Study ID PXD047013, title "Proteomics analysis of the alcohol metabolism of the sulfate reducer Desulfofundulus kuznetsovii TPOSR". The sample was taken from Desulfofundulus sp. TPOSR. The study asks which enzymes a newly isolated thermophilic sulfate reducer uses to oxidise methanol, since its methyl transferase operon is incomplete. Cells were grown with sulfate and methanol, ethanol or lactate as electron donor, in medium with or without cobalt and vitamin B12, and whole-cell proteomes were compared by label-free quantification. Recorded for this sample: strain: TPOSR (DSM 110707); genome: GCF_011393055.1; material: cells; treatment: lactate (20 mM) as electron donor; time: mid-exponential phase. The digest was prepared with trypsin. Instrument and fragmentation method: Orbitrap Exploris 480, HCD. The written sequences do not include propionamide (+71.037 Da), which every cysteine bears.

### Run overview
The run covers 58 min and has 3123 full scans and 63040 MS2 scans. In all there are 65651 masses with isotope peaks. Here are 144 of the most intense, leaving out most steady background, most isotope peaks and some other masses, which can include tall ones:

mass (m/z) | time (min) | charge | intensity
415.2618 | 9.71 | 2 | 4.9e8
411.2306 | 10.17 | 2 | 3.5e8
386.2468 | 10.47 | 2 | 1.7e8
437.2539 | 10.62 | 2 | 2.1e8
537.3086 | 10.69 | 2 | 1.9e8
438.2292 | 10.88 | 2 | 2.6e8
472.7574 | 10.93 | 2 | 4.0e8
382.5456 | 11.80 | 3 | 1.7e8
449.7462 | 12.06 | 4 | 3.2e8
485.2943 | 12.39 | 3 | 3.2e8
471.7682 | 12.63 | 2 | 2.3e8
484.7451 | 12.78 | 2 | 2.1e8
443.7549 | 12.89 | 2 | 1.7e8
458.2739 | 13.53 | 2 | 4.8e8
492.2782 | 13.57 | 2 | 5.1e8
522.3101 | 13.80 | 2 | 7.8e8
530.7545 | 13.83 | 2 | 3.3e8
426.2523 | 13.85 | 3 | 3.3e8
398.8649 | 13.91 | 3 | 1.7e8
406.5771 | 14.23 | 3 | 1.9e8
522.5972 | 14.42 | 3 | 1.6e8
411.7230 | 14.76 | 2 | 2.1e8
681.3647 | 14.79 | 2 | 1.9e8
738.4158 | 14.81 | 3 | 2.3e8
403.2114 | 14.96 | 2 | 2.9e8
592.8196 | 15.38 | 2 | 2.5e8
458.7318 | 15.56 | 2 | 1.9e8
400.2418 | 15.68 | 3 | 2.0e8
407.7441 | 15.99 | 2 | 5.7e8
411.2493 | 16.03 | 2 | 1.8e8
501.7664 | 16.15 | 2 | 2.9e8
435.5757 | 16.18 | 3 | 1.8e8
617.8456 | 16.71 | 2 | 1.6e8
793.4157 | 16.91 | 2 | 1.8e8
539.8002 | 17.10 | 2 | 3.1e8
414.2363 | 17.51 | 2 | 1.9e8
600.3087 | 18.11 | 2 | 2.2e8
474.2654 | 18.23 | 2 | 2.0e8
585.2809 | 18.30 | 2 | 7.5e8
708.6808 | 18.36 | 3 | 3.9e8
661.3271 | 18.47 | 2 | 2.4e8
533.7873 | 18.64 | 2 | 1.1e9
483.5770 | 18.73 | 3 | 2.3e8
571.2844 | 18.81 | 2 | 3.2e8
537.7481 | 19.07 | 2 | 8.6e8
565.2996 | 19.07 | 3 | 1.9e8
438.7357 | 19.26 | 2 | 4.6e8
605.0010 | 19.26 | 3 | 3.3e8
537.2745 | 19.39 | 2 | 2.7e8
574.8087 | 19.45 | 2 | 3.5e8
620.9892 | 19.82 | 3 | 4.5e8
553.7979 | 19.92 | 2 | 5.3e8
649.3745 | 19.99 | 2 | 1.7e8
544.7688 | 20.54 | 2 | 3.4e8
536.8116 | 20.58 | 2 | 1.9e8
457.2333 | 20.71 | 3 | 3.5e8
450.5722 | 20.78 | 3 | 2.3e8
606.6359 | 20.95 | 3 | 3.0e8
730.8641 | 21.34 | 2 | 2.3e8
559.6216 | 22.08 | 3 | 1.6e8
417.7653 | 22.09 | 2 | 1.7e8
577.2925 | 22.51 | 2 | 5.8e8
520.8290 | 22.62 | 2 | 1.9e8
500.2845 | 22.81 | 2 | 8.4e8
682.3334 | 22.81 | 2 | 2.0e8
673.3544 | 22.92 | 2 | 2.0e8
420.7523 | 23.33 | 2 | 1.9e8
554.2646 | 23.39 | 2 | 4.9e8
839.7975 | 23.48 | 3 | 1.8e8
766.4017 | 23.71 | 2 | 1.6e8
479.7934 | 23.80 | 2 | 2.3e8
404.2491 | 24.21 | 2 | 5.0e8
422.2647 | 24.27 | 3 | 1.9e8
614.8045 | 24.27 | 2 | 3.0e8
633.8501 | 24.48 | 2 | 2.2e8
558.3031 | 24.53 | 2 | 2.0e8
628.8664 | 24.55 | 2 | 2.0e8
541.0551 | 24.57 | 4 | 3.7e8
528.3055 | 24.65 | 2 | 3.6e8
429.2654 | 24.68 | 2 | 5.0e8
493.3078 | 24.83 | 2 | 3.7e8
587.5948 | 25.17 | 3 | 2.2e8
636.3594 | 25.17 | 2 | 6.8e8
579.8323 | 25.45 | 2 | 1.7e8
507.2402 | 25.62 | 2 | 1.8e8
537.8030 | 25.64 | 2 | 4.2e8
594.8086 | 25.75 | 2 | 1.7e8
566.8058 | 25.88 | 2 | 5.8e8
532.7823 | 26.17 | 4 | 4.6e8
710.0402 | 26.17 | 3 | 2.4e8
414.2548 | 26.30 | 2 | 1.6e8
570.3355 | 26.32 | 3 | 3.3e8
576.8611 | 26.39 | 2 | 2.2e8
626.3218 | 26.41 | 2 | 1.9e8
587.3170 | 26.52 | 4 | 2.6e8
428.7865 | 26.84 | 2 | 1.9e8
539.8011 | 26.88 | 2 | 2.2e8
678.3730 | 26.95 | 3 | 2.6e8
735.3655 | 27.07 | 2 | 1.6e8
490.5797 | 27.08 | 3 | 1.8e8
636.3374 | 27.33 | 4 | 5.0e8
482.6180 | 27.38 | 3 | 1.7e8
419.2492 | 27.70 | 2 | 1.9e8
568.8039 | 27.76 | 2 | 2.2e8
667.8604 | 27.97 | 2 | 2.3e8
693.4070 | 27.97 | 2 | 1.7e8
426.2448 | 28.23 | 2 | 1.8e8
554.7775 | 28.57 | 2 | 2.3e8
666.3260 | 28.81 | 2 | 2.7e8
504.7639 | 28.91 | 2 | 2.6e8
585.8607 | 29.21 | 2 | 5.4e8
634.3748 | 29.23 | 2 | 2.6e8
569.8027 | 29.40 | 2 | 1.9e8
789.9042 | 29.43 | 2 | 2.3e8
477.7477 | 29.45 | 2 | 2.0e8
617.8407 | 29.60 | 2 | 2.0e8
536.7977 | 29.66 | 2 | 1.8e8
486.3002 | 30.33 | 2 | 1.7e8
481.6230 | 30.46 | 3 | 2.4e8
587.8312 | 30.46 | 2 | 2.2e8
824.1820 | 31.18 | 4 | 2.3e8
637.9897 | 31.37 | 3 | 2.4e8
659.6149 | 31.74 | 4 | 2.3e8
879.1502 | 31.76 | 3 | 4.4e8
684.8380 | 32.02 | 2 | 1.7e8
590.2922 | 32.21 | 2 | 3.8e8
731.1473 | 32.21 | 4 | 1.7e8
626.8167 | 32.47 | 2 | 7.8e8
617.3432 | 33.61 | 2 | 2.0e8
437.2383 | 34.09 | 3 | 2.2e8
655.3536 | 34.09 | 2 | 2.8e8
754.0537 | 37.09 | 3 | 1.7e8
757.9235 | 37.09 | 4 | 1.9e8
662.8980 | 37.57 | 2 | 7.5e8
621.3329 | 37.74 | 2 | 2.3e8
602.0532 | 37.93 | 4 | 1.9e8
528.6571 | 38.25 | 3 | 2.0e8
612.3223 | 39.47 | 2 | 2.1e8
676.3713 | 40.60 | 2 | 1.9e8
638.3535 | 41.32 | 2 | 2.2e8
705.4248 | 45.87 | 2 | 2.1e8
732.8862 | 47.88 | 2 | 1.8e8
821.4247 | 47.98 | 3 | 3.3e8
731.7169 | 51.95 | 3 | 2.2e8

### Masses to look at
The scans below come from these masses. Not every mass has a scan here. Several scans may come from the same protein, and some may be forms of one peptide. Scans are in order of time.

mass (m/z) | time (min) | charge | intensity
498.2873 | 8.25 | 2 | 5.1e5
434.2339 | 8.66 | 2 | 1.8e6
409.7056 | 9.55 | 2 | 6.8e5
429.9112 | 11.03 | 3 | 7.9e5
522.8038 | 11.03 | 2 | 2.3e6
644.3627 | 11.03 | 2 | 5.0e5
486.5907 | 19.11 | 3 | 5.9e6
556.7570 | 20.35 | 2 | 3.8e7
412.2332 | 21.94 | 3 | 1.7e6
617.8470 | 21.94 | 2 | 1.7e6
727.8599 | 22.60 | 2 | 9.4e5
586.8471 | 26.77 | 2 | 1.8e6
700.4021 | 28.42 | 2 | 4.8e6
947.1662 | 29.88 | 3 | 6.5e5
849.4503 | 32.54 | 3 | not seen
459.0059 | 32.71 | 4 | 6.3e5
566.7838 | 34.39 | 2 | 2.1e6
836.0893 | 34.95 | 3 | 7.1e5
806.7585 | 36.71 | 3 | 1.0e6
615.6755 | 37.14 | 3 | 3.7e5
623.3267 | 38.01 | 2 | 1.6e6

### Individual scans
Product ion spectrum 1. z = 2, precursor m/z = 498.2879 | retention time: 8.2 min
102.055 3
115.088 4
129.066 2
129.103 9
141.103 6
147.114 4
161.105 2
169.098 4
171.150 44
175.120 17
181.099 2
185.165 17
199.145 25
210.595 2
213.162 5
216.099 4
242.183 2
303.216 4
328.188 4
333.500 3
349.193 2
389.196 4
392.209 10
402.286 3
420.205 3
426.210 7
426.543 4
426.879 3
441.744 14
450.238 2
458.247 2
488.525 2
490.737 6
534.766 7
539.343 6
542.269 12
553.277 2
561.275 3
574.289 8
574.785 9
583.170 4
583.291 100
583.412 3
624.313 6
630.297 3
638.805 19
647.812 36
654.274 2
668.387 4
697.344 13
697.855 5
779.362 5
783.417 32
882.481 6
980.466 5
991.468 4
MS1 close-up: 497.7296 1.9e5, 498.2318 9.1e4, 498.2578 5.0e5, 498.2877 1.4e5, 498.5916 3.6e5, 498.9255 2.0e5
Peak annotations: y(6) at 783.417, y(1) at 175.120, a(2) at 185.165, y(7)²⁺ at 441.744, y(6)²⁺ at 392.209, y(4) at 539.343, y(7) at 882.481, b(2) at 213.162, y(5) at 668.387, b(3) at 328.188, y(2) at 303.216, immonium E at 102.055, y(3) at 402.286
ID: LVDEHVKR, near certain
From: succinate dehydrogenase (SAMN02745219_01469, A0A1M6FHB4, Desulfofundulus thermosubterraneus)

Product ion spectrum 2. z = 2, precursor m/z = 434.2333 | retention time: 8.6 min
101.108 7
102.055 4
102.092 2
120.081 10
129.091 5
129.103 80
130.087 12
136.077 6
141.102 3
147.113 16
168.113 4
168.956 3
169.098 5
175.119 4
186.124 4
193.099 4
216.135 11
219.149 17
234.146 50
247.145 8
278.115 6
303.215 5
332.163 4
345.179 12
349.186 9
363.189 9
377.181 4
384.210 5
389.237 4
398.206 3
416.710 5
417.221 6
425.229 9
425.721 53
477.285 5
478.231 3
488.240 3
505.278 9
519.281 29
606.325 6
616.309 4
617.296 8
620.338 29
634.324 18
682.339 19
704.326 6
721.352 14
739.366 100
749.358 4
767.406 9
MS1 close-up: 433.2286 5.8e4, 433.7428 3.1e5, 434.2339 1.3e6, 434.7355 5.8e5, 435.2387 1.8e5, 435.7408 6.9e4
Peak annotations: y(7) at 739.366, y(1)-H2O at 129.103, prec-NH3²⁺ at 425.721, y(2) at 234.146, y(5) at 519.281, y(6) at 682.339, b(6) at 634.324, y(1) at 147.113, b(7) at 721.352, y(3)-H2O at 345.179, y(1)-NH3 at 130.087, y(2)-H2O at 216.135, b(5) at 505.278, b(3) at 349.186, y(3) at 363.189, prec-H2O²⁺ at 425.229, b(6)-NH3 at 617.296, a(1) at 101.108, int GYG at 278.115, immonium Y at 136.077, a(6) at 606.325, b(7)-NH3 at 704.326, a(5) at 477.285, b(2)-NH3 at 169.098, b(3)-NH3 at 332.163, b(2) at 186.124, b(6)-H2O at 616.309, int GYGV at 377.181, immonium E at 102.055, b(2)-H2O at 168.113
ID: KGYGVESK, near certain
From: succinate dehydrogenase (SAMN02745219_01469, A0A1M6FHB4, Desulfofundulus thermosubterraneus)

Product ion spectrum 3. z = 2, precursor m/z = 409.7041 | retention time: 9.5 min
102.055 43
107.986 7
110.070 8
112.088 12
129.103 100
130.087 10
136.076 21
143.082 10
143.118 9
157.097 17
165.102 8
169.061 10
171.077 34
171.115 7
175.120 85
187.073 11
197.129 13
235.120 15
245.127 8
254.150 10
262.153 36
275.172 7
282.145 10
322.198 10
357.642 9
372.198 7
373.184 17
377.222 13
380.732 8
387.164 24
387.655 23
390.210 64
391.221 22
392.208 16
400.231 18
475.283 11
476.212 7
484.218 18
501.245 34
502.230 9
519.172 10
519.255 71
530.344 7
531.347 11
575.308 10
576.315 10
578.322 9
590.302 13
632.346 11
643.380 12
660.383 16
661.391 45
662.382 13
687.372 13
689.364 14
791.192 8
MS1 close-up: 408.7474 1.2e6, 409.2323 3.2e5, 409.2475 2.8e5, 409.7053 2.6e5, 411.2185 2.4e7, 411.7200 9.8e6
Peak annotations: y(1) at 175.120, y(4) at 519.255, y(3) at 390.210, a(1) at 102.055, y(2) at 262.153, y(4)-H2O at 501.245, y(3)-NH3 at 373.184, y(6) at 689.364, immonium R-NH3 at 112.088, b(2) at 187.073, y(5) at 632.346, b(3)-H2O at 282.145, b(2)-H2O at 169.061, y(4)-NH3 at 502.230, int GL-CO at 143.118, y(2)-NH3 at 245.127, int GL at 171.115, y(3)-H2O at 372.198
ID: EGLEQSR, near certain
From: Probable phosphoglycerate mutase (SAMN02745219_03139, A0A1M6LFJ9, Desulfofundulus thermosubterraneus)

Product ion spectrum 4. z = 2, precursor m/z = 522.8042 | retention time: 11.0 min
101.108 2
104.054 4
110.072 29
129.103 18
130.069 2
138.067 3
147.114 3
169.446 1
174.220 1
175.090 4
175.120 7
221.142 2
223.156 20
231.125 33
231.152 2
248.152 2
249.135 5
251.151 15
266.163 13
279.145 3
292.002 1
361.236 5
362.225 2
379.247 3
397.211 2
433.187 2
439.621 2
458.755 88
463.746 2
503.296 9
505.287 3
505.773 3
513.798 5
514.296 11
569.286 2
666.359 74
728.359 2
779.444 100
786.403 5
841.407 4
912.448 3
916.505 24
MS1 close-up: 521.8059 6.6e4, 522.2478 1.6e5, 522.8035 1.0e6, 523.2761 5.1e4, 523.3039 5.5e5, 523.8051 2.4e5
Peak annotations: y(6) at 779.444, y(7)²⁺ at 458.755, y(5) at 666.359, immonium H at 110.072, y(7) at 916.505, int HI-CO at 223.156, int HI at 251.151, b(2) at 266.163, y(4) at 503.296, y(1) at 175.120, b(3)-H2O at 361.236, b(2)-NH3 at 249.135, prec-H2O²⁺ at 513.798, b(3) at 379.247, a(1) at 101.108, b(2)-H2O at 248.152
ID: KHIYTNLR, near certain
From: succinate dehydrogenase (SAMN02745219_01469, A0A1M6FHB4, Desulfofundulus thermosubterraneus)

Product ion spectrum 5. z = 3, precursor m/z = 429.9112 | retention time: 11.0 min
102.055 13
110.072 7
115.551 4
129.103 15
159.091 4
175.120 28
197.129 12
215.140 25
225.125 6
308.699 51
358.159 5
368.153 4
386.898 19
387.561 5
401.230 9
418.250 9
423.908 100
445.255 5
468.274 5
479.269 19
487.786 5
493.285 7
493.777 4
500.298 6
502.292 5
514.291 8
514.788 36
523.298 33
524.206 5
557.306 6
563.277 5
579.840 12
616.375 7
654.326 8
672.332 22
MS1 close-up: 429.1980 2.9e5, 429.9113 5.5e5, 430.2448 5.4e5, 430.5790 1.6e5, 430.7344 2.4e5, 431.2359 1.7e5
Peak annotations: prec-H2O³⁺ at 423.908, y(5)²⁺ at 308.699, y(9)-NH3²⁺ at 514.788, y(9)²⁺ at 523.298, y(1) at 175.120, a(2) at 215.140, b(6) at 672.332, y(8)-NH3²⁺ at 479.269, y(10)³⁺ at 386.898, a(1) at 102.055, y(10)²⁺ at 579.840, y(3) at 418.250, y(3)-NH3 at 401.230, b(6)-H2O at 654.326, y(9)-H2O²⁺ at 514.291, b(5) at 557.306, b(2)-H2O at 225.125, y(4)-NH3 at 500.298
ID: ELASRDVVSRR, near certain
From: succinate dehydrogenase (SAMN02745219_01469, A0A1M6FHB4, Desulfofundulus thermosubterraneus)

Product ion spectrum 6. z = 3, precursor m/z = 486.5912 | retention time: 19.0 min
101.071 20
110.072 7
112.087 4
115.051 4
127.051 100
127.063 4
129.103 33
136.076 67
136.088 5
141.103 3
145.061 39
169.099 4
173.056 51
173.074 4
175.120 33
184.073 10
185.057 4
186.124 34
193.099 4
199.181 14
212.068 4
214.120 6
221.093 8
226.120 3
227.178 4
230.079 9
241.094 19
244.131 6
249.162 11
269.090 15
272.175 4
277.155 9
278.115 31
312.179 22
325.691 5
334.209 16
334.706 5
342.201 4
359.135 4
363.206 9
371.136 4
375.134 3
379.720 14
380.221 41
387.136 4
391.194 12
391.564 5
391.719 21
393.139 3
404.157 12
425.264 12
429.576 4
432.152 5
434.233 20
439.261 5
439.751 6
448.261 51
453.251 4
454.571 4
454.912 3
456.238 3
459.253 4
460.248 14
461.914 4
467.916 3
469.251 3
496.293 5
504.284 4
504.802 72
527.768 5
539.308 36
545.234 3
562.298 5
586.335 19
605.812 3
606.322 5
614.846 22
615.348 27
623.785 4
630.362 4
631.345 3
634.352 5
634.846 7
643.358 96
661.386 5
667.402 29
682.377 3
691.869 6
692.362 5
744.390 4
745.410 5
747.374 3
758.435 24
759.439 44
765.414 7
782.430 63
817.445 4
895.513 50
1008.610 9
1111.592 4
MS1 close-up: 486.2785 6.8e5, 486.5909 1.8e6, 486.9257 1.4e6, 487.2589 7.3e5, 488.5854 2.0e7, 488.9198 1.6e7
Peak annotations: y(11)²⁺ at 643.358, y(8)²⁺ at 504.802, immonium Y at 136.076, y(6) at 782.430, y(7)²⁺ at 448.261, b(2) at 173.056, y(7) at 895.513, a(2) at 145.061, y(4) at 539.308, y(1) at 175.120, int GGY at 278.115, y(5) at 667.402, y(10)²⁺ M+1 at 615.348, y(2) at 312.179, y(10)²⁺ at 614.846, y(6)²⁺ at 391.719, y(9)²⁺ at 586.335, y(5)²⁺ at 334.209, b(4)-H2O at 269.090, int LL-CO at 199.181, y(3) at 425.264, int YL-CO at 249.162, b(3) at 230.079, int YL at 277.155, int GY at 221.093, y(11)-NH3²⁺ at 634.846, immonium H at 110.072, int DK at 244.131, y(7)-NH3²⁺ at 439.751, y(12)-H2O²⁺ at 691.869, y(11)-H2O²⁺ at 634.352, y(5)-NH3²⁺ at 325.691, y(12)-NH3²⁺ at 692.362, y(8)-NH3²⁺ at 496.293, b(5)-H2O at 432.152, y(7)-H2O²⁺ at 439.261, int GY-CO at 193.099, int LLD at 342.201, int LL at 227.178, immonium R-NH3 at 112.087, b(3)-H2O at 212.068, int GG at 115.051, int DGGY at 393.139, b(6)-H2O at 545.234
ID: GDGGYLLDKNLHR, near certain
From: succinate dehydrogenase (SAMN02745219_01469, A0A1M6FHB4, Desulfofundulus thermosubterraneus)

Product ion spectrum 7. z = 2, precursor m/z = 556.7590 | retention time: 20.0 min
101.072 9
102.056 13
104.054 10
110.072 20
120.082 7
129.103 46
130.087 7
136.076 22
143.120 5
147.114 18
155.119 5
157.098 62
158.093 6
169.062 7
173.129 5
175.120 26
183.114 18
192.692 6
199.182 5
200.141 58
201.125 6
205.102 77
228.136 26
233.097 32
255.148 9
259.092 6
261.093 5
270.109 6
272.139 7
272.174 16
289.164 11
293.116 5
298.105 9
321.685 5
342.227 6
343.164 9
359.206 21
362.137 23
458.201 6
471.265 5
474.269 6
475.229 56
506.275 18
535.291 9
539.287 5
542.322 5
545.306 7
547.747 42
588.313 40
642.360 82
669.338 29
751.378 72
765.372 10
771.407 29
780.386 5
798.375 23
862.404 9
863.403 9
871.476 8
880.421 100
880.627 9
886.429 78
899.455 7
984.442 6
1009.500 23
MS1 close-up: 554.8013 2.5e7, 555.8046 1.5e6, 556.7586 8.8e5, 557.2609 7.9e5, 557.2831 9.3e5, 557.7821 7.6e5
Peak annotations: y(7) at 880.421, a(2) at 205.102, y(6) at 751.378, y(4) at 475.229, y(5) at 588.313, b(2) at 233.097, y(1) at 175.120, b(3) at 362.137, immonium Y at 136.076, immonium E at 102.056, y(2) at 289.164, immonium M at 104.054, y(7)-H2O M+1 at 863.403, y(7)-H2O at 862.404, y(2)-NH3 at 272.139, y(4)-NH3 at 458.201, y(1)-NH3 at 158.093, int EY at 293.116, int ME at 261.093
ID: TMEYLGENR, near certain
From: Elongation factor 4 (lepA, A0A1M6ABP5, Desulfofundulus thermosubterraneus)
Likely interfering peptide: NLDEPALADR/2 at m/z 557.28, with b(2) at 228.136, b(3) at 343.164, y(4) at 474.269, y(5) at 545.306, y(6) at 642.360, y(7) at 771.407, y(8) at 886.429

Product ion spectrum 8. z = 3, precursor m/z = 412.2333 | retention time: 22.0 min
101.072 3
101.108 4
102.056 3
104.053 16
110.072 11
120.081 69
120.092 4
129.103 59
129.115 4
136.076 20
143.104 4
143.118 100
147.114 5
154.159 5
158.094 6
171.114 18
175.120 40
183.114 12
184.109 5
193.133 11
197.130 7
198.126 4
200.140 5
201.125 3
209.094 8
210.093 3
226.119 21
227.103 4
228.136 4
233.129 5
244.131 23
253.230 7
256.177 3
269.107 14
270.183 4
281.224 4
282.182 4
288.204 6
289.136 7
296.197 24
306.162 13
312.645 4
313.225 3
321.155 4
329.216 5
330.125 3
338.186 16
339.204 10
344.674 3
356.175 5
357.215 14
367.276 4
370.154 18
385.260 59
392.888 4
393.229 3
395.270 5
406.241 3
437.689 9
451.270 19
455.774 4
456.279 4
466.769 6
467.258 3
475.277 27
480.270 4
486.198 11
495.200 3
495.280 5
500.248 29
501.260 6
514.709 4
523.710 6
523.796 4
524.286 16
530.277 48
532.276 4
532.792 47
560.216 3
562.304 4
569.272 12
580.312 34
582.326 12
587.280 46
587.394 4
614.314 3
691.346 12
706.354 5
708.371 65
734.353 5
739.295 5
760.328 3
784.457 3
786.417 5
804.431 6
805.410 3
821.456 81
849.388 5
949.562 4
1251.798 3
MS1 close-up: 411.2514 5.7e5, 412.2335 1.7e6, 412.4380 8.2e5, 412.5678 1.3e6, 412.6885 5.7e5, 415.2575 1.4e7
Peak annotations: a(2) at 143.118, y(6) at 821.456, y(5) at 708.371, y(8)²⁺ at 532.792, y(1) at 175.120, y(4) at 580.312, y(7)²⁺ at 475.277, int DK at 244.131, immonium Y at 136.076, y(3) at 451.270, b(2) at 171.114, y(2) at 338.186, y(8)-NH3²⁺ at 524.286, int DKL at 357.215, y(5)-NH3 at 691.346, y(9)²⁺ at 582.326, y(1)-NH3 at 158.094, y(7)-NH3²⁺ at 466.769, y(6)-NH3 at 804.431, immonium R at 129.115, y(7) at 949.562, y(4)-H2O at 562.304, y(2)-NH3 at 321.155, immonium K at 101.108, immonium Q at 101.072, immonium E at 102.056
ID: AVDKLQELYR, near certain
From: succinate dehydrogenase (SAMN02745219_01469, A0A1M6FHB4, Desulfofundulus thermosubterraneus)

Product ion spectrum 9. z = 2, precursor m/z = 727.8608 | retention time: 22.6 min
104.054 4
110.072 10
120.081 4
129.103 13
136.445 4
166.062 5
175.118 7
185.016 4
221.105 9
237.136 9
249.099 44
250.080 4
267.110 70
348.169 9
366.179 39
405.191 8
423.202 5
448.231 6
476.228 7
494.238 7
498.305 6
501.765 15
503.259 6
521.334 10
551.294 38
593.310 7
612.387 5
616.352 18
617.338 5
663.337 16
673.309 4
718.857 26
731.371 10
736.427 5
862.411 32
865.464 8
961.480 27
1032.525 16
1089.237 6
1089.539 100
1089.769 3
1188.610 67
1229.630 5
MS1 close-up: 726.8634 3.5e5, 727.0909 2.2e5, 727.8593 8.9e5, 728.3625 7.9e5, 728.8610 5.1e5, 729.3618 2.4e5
Peak annotations: y(10) at 1089.539, b(2) at 267.110, y(11) at 1188.610, b(2)-H2O at 249.099, b(3) at 366.179, y(7) at 862.411, y(8) at 961.480, prec-H2O²⁺ at 718.857, y(9) at 1032.525, y(12)²⁺ at 663.337, y(6) at 731.371, immonium H at 110.072, b(3)-H2O at 348.169, int HV at 237.136, b(4)-H2O at 405.191, b(5) at 494.238, b(6) at 593.310, y(1) at 175.118, b(5)-H2O at 476.228, y(4) at 503.259, b(4) at 423.202, immonium M at 104.054
ID: EHVGAVMDLAQER, near certain
From: Elongation factor 4 (lepA, A0A1M6ABP5, Desulfofundulus thermosubterraneus)

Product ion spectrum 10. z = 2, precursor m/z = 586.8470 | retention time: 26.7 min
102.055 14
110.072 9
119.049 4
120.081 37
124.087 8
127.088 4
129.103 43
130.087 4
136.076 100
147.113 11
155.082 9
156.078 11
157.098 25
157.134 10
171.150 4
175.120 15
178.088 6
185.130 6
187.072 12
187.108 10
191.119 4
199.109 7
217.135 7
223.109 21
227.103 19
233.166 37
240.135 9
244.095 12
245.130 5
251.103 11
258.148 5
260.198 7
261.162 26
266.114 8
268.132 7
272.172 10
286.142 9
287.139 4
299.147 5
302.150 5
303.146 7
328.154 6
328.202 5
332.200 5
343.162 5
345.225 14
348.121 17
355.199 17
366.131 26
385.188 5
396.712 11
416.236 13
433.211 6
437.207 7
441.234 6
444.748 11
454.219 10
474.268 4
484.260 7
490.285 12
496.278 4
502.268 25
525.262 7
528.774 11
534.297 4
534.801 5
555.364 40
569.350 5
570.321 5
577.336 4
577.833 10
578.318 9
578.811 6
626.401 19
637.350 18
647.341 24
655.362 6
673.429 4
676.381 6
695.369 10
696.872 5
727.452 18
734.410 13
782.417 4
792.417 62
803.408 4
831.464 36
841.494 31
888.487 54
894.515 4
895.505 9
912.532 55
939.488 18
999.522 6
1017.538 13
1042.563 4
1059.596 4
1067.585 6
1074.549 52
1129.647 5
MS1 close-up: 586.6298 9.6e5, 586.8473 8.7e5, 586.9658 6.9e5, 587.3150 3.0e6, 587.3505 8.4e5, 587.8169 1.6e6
Peak annotations: y(9) at 912.532, y(5) at 555.364, immonium F at 120.081, a(2) at 233.166, y(8) at 841.494, b(2) at 261.162, y(6) at 626.401, y(7) at 727.452, y(1) at 175.120, y(3) at 345.225, y(9)-NH3 at 895.505, b(3) at 332.200, y(3)-NH3 at 328.202, y(9)-H2O at 894.515, int ANT at 287.139, y(10) at 1059.596
ID: LFANTAPIAVR, near certain
From: succinate dehydrogenase (SAMN02745219_01469, A0A1M6FHB4, Desulfofundulus thermosubterraneus)
Likely interfering peptide: VGEGPFPTELK/2 at m/z 587.32, with y(1) at 147.113, b(2) at 157.098, y(2) at 260.198, b(3) at 286.142, b(4) at 343.162, y(6) at 734.410, y(7) at 831.464, y(8) at 888.487, y(9) at 1017.538, y(10) at 1074.549

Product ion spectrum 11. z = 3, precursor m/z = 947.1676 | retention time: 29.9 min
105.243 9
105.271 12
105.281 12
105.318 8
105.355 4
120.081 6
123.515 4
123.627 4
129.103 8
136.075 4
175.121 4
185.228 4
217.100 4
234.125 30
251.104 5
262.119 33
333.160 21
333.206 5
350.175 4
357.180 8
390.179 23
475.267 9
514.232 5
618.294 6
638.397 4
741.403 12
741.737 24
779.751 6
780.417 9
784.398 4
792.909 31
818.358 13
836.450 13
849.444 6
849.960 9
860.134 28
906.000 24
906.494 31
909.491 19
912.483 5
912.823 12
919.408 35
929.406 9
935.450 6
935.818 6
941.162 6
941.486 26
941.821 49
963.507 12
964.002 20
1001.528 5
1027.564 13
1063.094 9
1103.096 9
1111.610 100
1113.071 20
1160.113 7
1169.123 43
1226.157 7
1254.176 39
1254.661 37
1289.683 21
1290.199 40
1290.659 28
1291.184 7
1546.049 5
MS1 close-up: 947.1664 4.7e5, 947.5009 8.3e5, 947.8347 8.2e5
Peak annotations: y(20)²⁺ at 1111.610, prec-NH3³⁺ M+1 at 941.821, y(21)²⁺ at 1169.123, y(23)²⁺ at 1254.176, b(2) at 262.119, y(16)²⁺ M+1 at 906.494, y(14)²⁺ at 792.909, a(2) at 234.125, y(24)³⁺ at 860.134, prec-NH3³⁺ at 941.486, y(16)²⁺ at 906.000, b(4) at 390.179, y(24)²⁺ at 1289.683, b(3) at 333.160, y(17)²⁺ M+1 at 964.002, y(23)³⁺ at 836.450, y(18)²⁺ at 1027.564, y(17)²⁺ at 963.507, y(20)-NH3²⁺ at 1103.096, y(19)²⁺ at 1063.094, int AGID at 357.180, y(21)-H2O²⁺ at 1160.113, y(15)²⁺ at 849.444, b(6) at 618.294, prec-H2O³⁺ at 941.162, immonium F at 120.081, int YS at 251.104, y(1) at 175.121, y(14)-NH3²⁺ at 784.398, immonium Y at 136.075, int PAKDLI at 638.397
ID: NFAGIDPAKDLIPVRPTQHYSMGGVR, very likely
From: succinate dehydrogenase (SAMN02745219_01469, A0A1M6FHB4, Desulfofundulus thermosubterraneus)

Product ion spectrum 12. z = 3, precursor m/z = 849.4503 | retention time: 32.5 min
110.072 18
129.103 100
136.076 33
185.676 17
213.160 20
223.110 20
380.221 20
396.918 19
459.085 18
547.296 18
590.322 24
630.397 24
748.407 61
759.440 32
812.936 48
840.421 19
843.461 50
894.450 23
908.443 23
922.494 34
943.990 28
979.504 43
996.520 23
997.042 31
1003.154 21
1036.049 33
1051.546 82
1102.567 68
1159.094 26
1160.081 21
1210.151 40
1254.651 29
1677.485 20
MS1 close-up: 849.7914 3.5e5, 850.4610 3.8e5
Peak annotations: y(9) at 1051.546, y(19)²⁺ at 1102.567, b(13)²⁺ at 748.407, prec-H2O³⁺ at 843.461, b(14)²⁺ at 812.936, y(8) at 922.494, immonium Y at 136.076, y(7) at 759.440, b(11) at 1254.651, y(20)²⁺ at 1159.094, y(6) at 630.397, y(10)²⁺ at 590.322, y(17)²⁺ at 996.520, b(15)²⁺ at 894.450, y(7)²⁺ at 380.221
ID: KTLPDGREIEDLKEYEGLITAR, very likely
From: succinate dehydrogenase (SAMN02745219_01469, A0A1M6FHB4, Desulfofundulus thermosubterraneus)

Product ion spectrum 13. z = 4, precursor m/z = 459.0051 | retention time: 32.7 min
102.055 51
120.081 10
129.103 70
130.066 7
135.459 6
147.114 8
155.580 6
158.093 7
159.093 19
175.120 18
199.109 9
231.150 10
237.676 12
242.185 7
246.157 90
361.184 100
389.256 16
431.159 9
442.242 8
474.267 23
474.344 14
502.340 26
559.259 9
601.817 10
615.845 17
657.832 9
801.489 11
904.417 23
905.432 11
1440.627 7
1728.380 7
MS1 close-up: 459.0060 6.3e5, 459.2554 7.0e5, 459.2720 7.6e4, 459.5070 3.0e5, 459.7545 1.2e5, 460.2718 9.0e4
Peak annotations: y(3) at 361.184, y(2) at 246.157, immonium E at 102.055, b(4) at 502.340, y(7) at 904.417, y(4) at 474.267, immonium W at 159.093, y(1) at 175.120, b(10)²⁺ at 615.845, b(3) at 389.256, a(4) at 474.344, b(7) at 801.489, y(10)²⁺ at 601.817, immonium F at 120.081, int WDE at 431.159, b(2) at 242.185, y(1)-NH3 at 158.093
ID: KIFIEGLKWDEIDAR, near certain
From: DUF1638 domain-containing protein (SAMN02745219_01781, A0A1M6GPN2, Desulfofundulus thermosubterraneus)

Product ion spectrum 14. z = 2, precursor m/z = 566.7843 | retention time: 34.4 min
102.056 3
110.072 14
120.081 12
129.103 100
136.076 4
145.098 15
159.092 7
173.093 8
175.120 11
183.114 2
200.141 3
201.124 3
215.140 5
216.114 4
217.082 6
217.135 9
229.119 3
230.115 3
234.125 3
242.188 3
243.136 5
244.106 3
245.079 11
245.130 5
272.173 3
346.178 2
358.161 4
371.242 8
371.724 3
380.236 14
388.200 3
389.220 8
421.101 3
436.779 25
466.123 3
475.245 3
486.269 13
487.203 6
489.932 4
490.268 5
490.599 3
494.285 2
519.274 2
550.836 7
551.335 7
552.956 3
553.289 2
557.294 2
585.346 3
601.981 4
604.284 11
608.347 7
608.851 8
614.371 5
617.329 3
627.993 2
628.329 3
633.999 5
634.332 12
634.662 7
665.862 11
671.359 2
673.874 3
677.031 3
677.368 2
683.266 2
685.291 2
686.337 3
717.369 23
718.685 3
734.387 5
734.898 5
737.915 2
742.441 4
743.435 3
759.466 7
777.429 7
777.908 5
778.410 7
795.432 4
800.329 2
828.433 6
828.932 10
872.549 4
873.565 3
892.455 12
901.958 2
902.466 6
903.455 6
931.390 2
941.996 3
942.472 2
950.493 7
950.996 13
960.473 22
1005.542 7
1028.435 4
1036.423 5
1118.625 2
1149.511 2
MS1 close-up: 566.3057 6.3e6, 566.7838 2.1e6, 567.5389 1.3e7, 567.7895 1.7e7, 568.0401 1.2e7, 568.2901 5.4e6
Peak annotations: y(5) at 717.369, y(7) at 960.473, a(2) at 145.098, y(1) at 175.120, y(4) at 604.284, b(2) at 173.093, immonium W at 159.092, y(6) at 903.455, b(3) at 230.115, immonium E at 102.056, y(3) at 475.245, y(7)-H2O at 942.472
ID: TAGWLENWR, near certain
From: DUF1638 domain-containing protein (SAMN02745219_01781, A0A1M6GPN2, Desulfofundulus thermosubterraneus)

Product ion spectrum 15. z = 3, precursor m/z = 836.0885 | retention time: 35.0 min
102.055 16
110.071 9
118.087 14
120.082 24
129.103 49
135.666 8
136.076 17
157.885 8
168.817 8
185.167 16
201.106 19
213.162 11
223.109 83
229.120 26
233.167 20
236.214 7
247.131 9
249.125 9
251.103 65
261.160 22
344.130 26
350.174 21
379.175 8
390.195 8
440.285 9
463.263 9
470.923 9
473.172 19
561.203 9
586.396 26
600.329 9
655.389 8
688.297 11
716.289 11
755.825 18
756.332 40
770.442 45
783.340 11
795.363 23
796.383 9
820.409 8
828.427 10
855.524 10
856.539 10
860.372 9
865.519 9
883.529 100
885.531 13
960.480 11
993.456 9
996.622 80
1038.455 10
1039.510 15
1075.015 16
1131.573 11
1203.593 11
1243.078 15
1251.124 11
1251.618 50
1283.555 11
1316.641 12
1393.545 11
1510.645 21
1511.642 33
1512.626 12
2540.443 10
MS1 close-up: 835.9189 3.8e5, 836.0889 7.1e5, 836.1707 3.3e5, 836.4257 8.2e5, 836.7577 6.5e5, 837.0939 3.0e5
Peak annotations: no assignments
ID: unassigned

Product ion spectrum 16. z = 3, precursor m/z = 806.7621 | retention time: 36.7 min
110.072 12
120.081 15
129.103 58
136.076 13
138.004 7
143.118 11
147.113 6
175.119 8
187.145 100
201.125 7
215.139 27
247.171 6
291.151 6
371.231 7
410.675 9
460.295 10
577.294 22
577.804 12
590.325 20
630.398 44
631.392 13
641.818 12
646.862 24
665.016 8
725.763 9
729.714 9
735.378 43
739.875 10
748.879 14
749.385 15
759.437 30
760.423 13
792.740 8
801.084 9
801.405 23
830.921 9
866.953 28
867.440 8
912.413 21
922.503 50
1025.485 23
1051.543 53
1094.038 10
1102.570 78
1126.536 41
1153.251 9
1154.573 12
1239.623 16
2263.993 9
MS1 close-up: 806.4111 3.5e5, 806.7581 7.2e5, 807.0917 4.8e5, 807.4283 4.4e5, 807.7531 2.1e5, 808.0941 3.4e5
Compared with scan 12, the neutral mass is about 128.06 Da lighter. Shared peaks include that scan's y(6), y(7), y(8), y(9), y(10)²⁺ and y(19)²⁺.
Peak annotations: a(2) at 187.145, y(19)²⁺ at 1102.570, y(9) at 1051.543, y(8) at 922.503, y(6) at 630.398, y(19)³⁺ at 735.378, b(10) at 1126.536, y(7) at 759.437, b(2) at 215.139, y(11)²⁺ at 646.862, y(10)²⁺ at 590.325, b(11) at 1239.623, b(13)²⁺ M+1 at 749.385, b(13)²⁺ at 748.879, immonium Y at 136.076, y(4) at 460.295, y(19)-NH3²⁺ at 1094.038, b(13)-H2O²⁺ at 739.875, prec-NH3³⁺ at 801.084, y(1) at 175.119, int LKE at 371.231
ID: TLPDGREIEDLKEYEGLITAR, very likely
From: succinate dehydrogenase (SAMN02745219_01469, A0A1M6FHB4, Desulfofundulus thermosubterraneus)

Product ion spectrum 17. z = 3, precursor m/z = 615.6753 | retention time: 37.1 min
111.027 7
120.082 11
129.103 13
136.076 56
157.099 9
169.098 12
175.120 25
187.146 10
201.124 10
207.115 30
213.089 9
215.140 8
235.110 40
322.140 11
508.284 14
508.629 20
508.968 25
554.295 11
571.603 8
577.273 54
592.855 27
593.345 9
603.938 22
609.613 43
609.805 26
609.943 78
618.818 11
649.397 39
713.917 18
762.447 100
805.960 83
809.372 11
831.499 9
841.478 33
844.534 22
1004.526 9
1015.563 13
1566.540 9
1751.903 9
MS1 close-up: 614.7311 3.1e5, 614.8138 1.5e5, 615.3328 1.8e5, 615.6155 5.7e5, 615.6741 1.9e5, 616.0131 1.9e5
Peak annotations: y(14)²⁺ at 762.447, y(15)²⁺ at 805.960, immonium Y at 136.076, b(2) at 235.110, y(12)²⁺ at 649.397, y(16)²⁺ at 841.478, a(2) at 207.115, y(11)²⁺ at 592.855, y(14)³⁺ M+1 at 508.968, y(1) at 175.120, y(14)³⁺ at 508.629, y(13)²⁺ at 713.917, b(3) at 322.140
ID: YASPELASALRLPGMIR, very likely
From: succinate dehydrogenase (SAMN02745219_01469, A0A1M6FHB4, Desulfofundulus thermosubterraneus)

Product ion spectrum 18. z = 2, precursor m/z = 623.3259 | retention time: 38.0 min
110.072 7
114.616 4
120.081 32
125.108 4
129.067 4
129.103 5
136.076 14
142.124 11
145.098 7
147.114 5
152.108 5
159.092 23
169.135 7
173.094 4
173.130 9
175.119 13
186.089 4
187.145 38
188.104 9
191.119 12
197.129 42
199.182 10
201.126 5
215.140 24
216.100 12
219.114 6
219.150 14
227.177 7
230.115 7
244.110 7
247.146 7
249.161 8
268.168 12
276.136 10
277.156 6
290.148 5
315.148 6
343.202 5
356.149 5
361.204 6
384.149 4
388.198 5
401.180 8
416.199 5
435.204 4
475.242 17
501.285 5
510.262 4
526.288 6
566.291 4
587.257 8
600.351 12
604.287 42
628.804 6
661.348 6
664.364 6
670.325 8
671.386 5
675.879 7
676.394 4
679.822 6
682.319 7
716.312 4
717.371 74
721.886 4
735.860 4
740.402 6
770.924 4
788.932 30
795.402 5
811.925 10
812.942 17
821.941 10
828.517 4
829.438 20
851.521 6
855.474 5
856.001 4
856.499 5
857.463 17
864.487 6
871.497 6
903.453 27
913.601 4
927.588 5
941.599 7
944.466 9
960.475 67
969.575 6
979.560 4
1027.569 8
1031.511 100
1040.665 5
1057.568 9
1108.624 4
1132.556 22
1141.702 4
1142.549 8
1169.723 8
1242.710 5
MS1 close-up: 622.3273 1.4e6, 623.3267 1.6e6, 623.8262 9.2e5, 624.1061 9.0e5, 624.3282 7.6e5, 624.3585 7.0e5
Compared with scan 14, this peptide measures about 113.08 Da heavier. The peaks in common include that scan's y(1), y(3), y(4), y(5), y(6) and y(7). Shifted by that mass: scan 14's b(3) to 343.202 (b(4) here).
Peak annotations: y(8) at 1031.511, y(5) at 717.371, y(7) at 960.475, b(2)-H2O at 197.129, y(4) at 604.287, a(2) at 187.145, y(6) at 903.453, b(2) at 215.140, immonium W at 159.092, y(9) at 1132.556, y(3) at 475.242, y(1) at 175.119, b(3)-H2O at 268.168, y(4)-NH3 at 587.257, int GW at 244.110, int TAG at 230.115, int TA-CO at 145.098, int AGW at 315.148, y(2) at 361.204, b(4) at 343.202, int AG at 129.067, int TA at 173.094
ID: LTAGWLENWR, near certain
From: DUF1638 domain-containing protein (SAMN02745219_01781, A0A1M6GPN2, Desulfofundulus thermosubterraneus)

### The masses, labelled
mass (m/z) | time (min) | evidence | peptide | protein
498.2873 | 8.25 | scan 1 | LVDEHVKR | succinate dehydrogenase (A0A1M6FHB4)
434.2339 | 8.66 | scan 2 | KGYGVESK | succinate dehydrogenase (A0A1M6FHB4)
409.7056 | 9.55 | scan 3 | EGLEQSR | Probable phosphoglycerate mutase (A0A1M6LFJ9)
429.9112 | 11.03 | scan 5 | ELASRDVVSRR | succinate dehydrogenase (A0A1M6FHB4)
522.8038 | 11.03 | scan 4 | KHIYTNLR | succinate dehydrogenase (A0A1M6FHB4)
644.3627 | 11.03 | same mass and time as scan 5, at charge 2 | ELASRDVVSRR | succinate dehydrogenase (A0A1M6FHB4)
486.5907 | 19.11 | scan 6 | GDGGYLLDKNLHR | succinate dehydrogenase (A0A1M6FHB4)
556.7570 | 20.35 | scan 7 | TMEYLGENR | lepA
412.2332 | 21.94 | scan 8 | AVDKLQELYR | succinate dehydrogenase (A0A1M6FHB4)
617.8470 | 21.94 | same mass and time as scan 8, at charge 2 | AVDKLQELYR | succinate dehydrogenase (A0A1M6FHB4)
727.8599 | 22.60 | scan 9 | EHVGAVMDLAQER | lepA
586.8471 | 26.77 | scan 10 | LFANTAPIAVR | succinate dehydrogenase (A0A1M6FHB4)
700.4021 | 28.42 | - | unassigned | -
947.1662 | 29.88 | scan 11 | NFAGIDPAKDLIPVRPTQHYSMGGVR | succinate dehydrogenase (A0A1M6FHB4)
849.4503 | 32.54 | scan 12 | KTLPDGREIEDLKEYEGLITAR | succinate dehydrogenase (A0A1M6FHB4)
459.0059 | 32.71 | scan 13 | KIFIEGLKWDEIDAR | DUF1638 domain-containing protein (A0A1M6GPN2)
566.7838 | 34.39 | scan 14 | TAGWLENWR | DUF1638 domain-containing protein (A0A1M6GPN2)
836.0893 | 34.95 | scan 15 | unassigned | -
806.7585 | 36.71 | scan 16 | TLPDGREIEDLKEYEGLITAR | succinate dehydrogenase (A0A1M6FHB4)
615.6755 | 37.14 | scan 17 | YASPELASALRLPGMIR | succinate dehydrogenase (A0A1M6FHB4)
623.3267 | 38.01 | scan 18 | LTAGWLENWR | DUF1638 domain-containing protein (A0A1M6GPN2)

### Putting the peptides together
- Scans 1, 2, 4, 5, 6, 8, 10, 11, 12, 16 and 17: 11 peptides of succinate dehydrogenase (SAMN02745219_01469, A0A1M6FHB4, Desulfofundulus thermosubterraneus). These scans cover residues 91-101, 118-139, 274-286, 297-307, 314-321, 336-343, 351-376, 440-447, 492-501 and 514-530 of its 611 residues.
- Scans 7 and 9: 2 peptides of Elongation factor 4 (lepA, A0A1M6ABP5, Desulfofundulus thermosubterraneus). These scans cover residues 415-427 and 433-441 of its 600 residues.
- Scans 13, 14 and 18: 3 peptides of DUF1638 domain-containing protein (SAMN02745219_01781, A0A1M6GPN2, Desulfofundulus thermosubterraneus). These scans cover residues 106-130 of its 188 residues.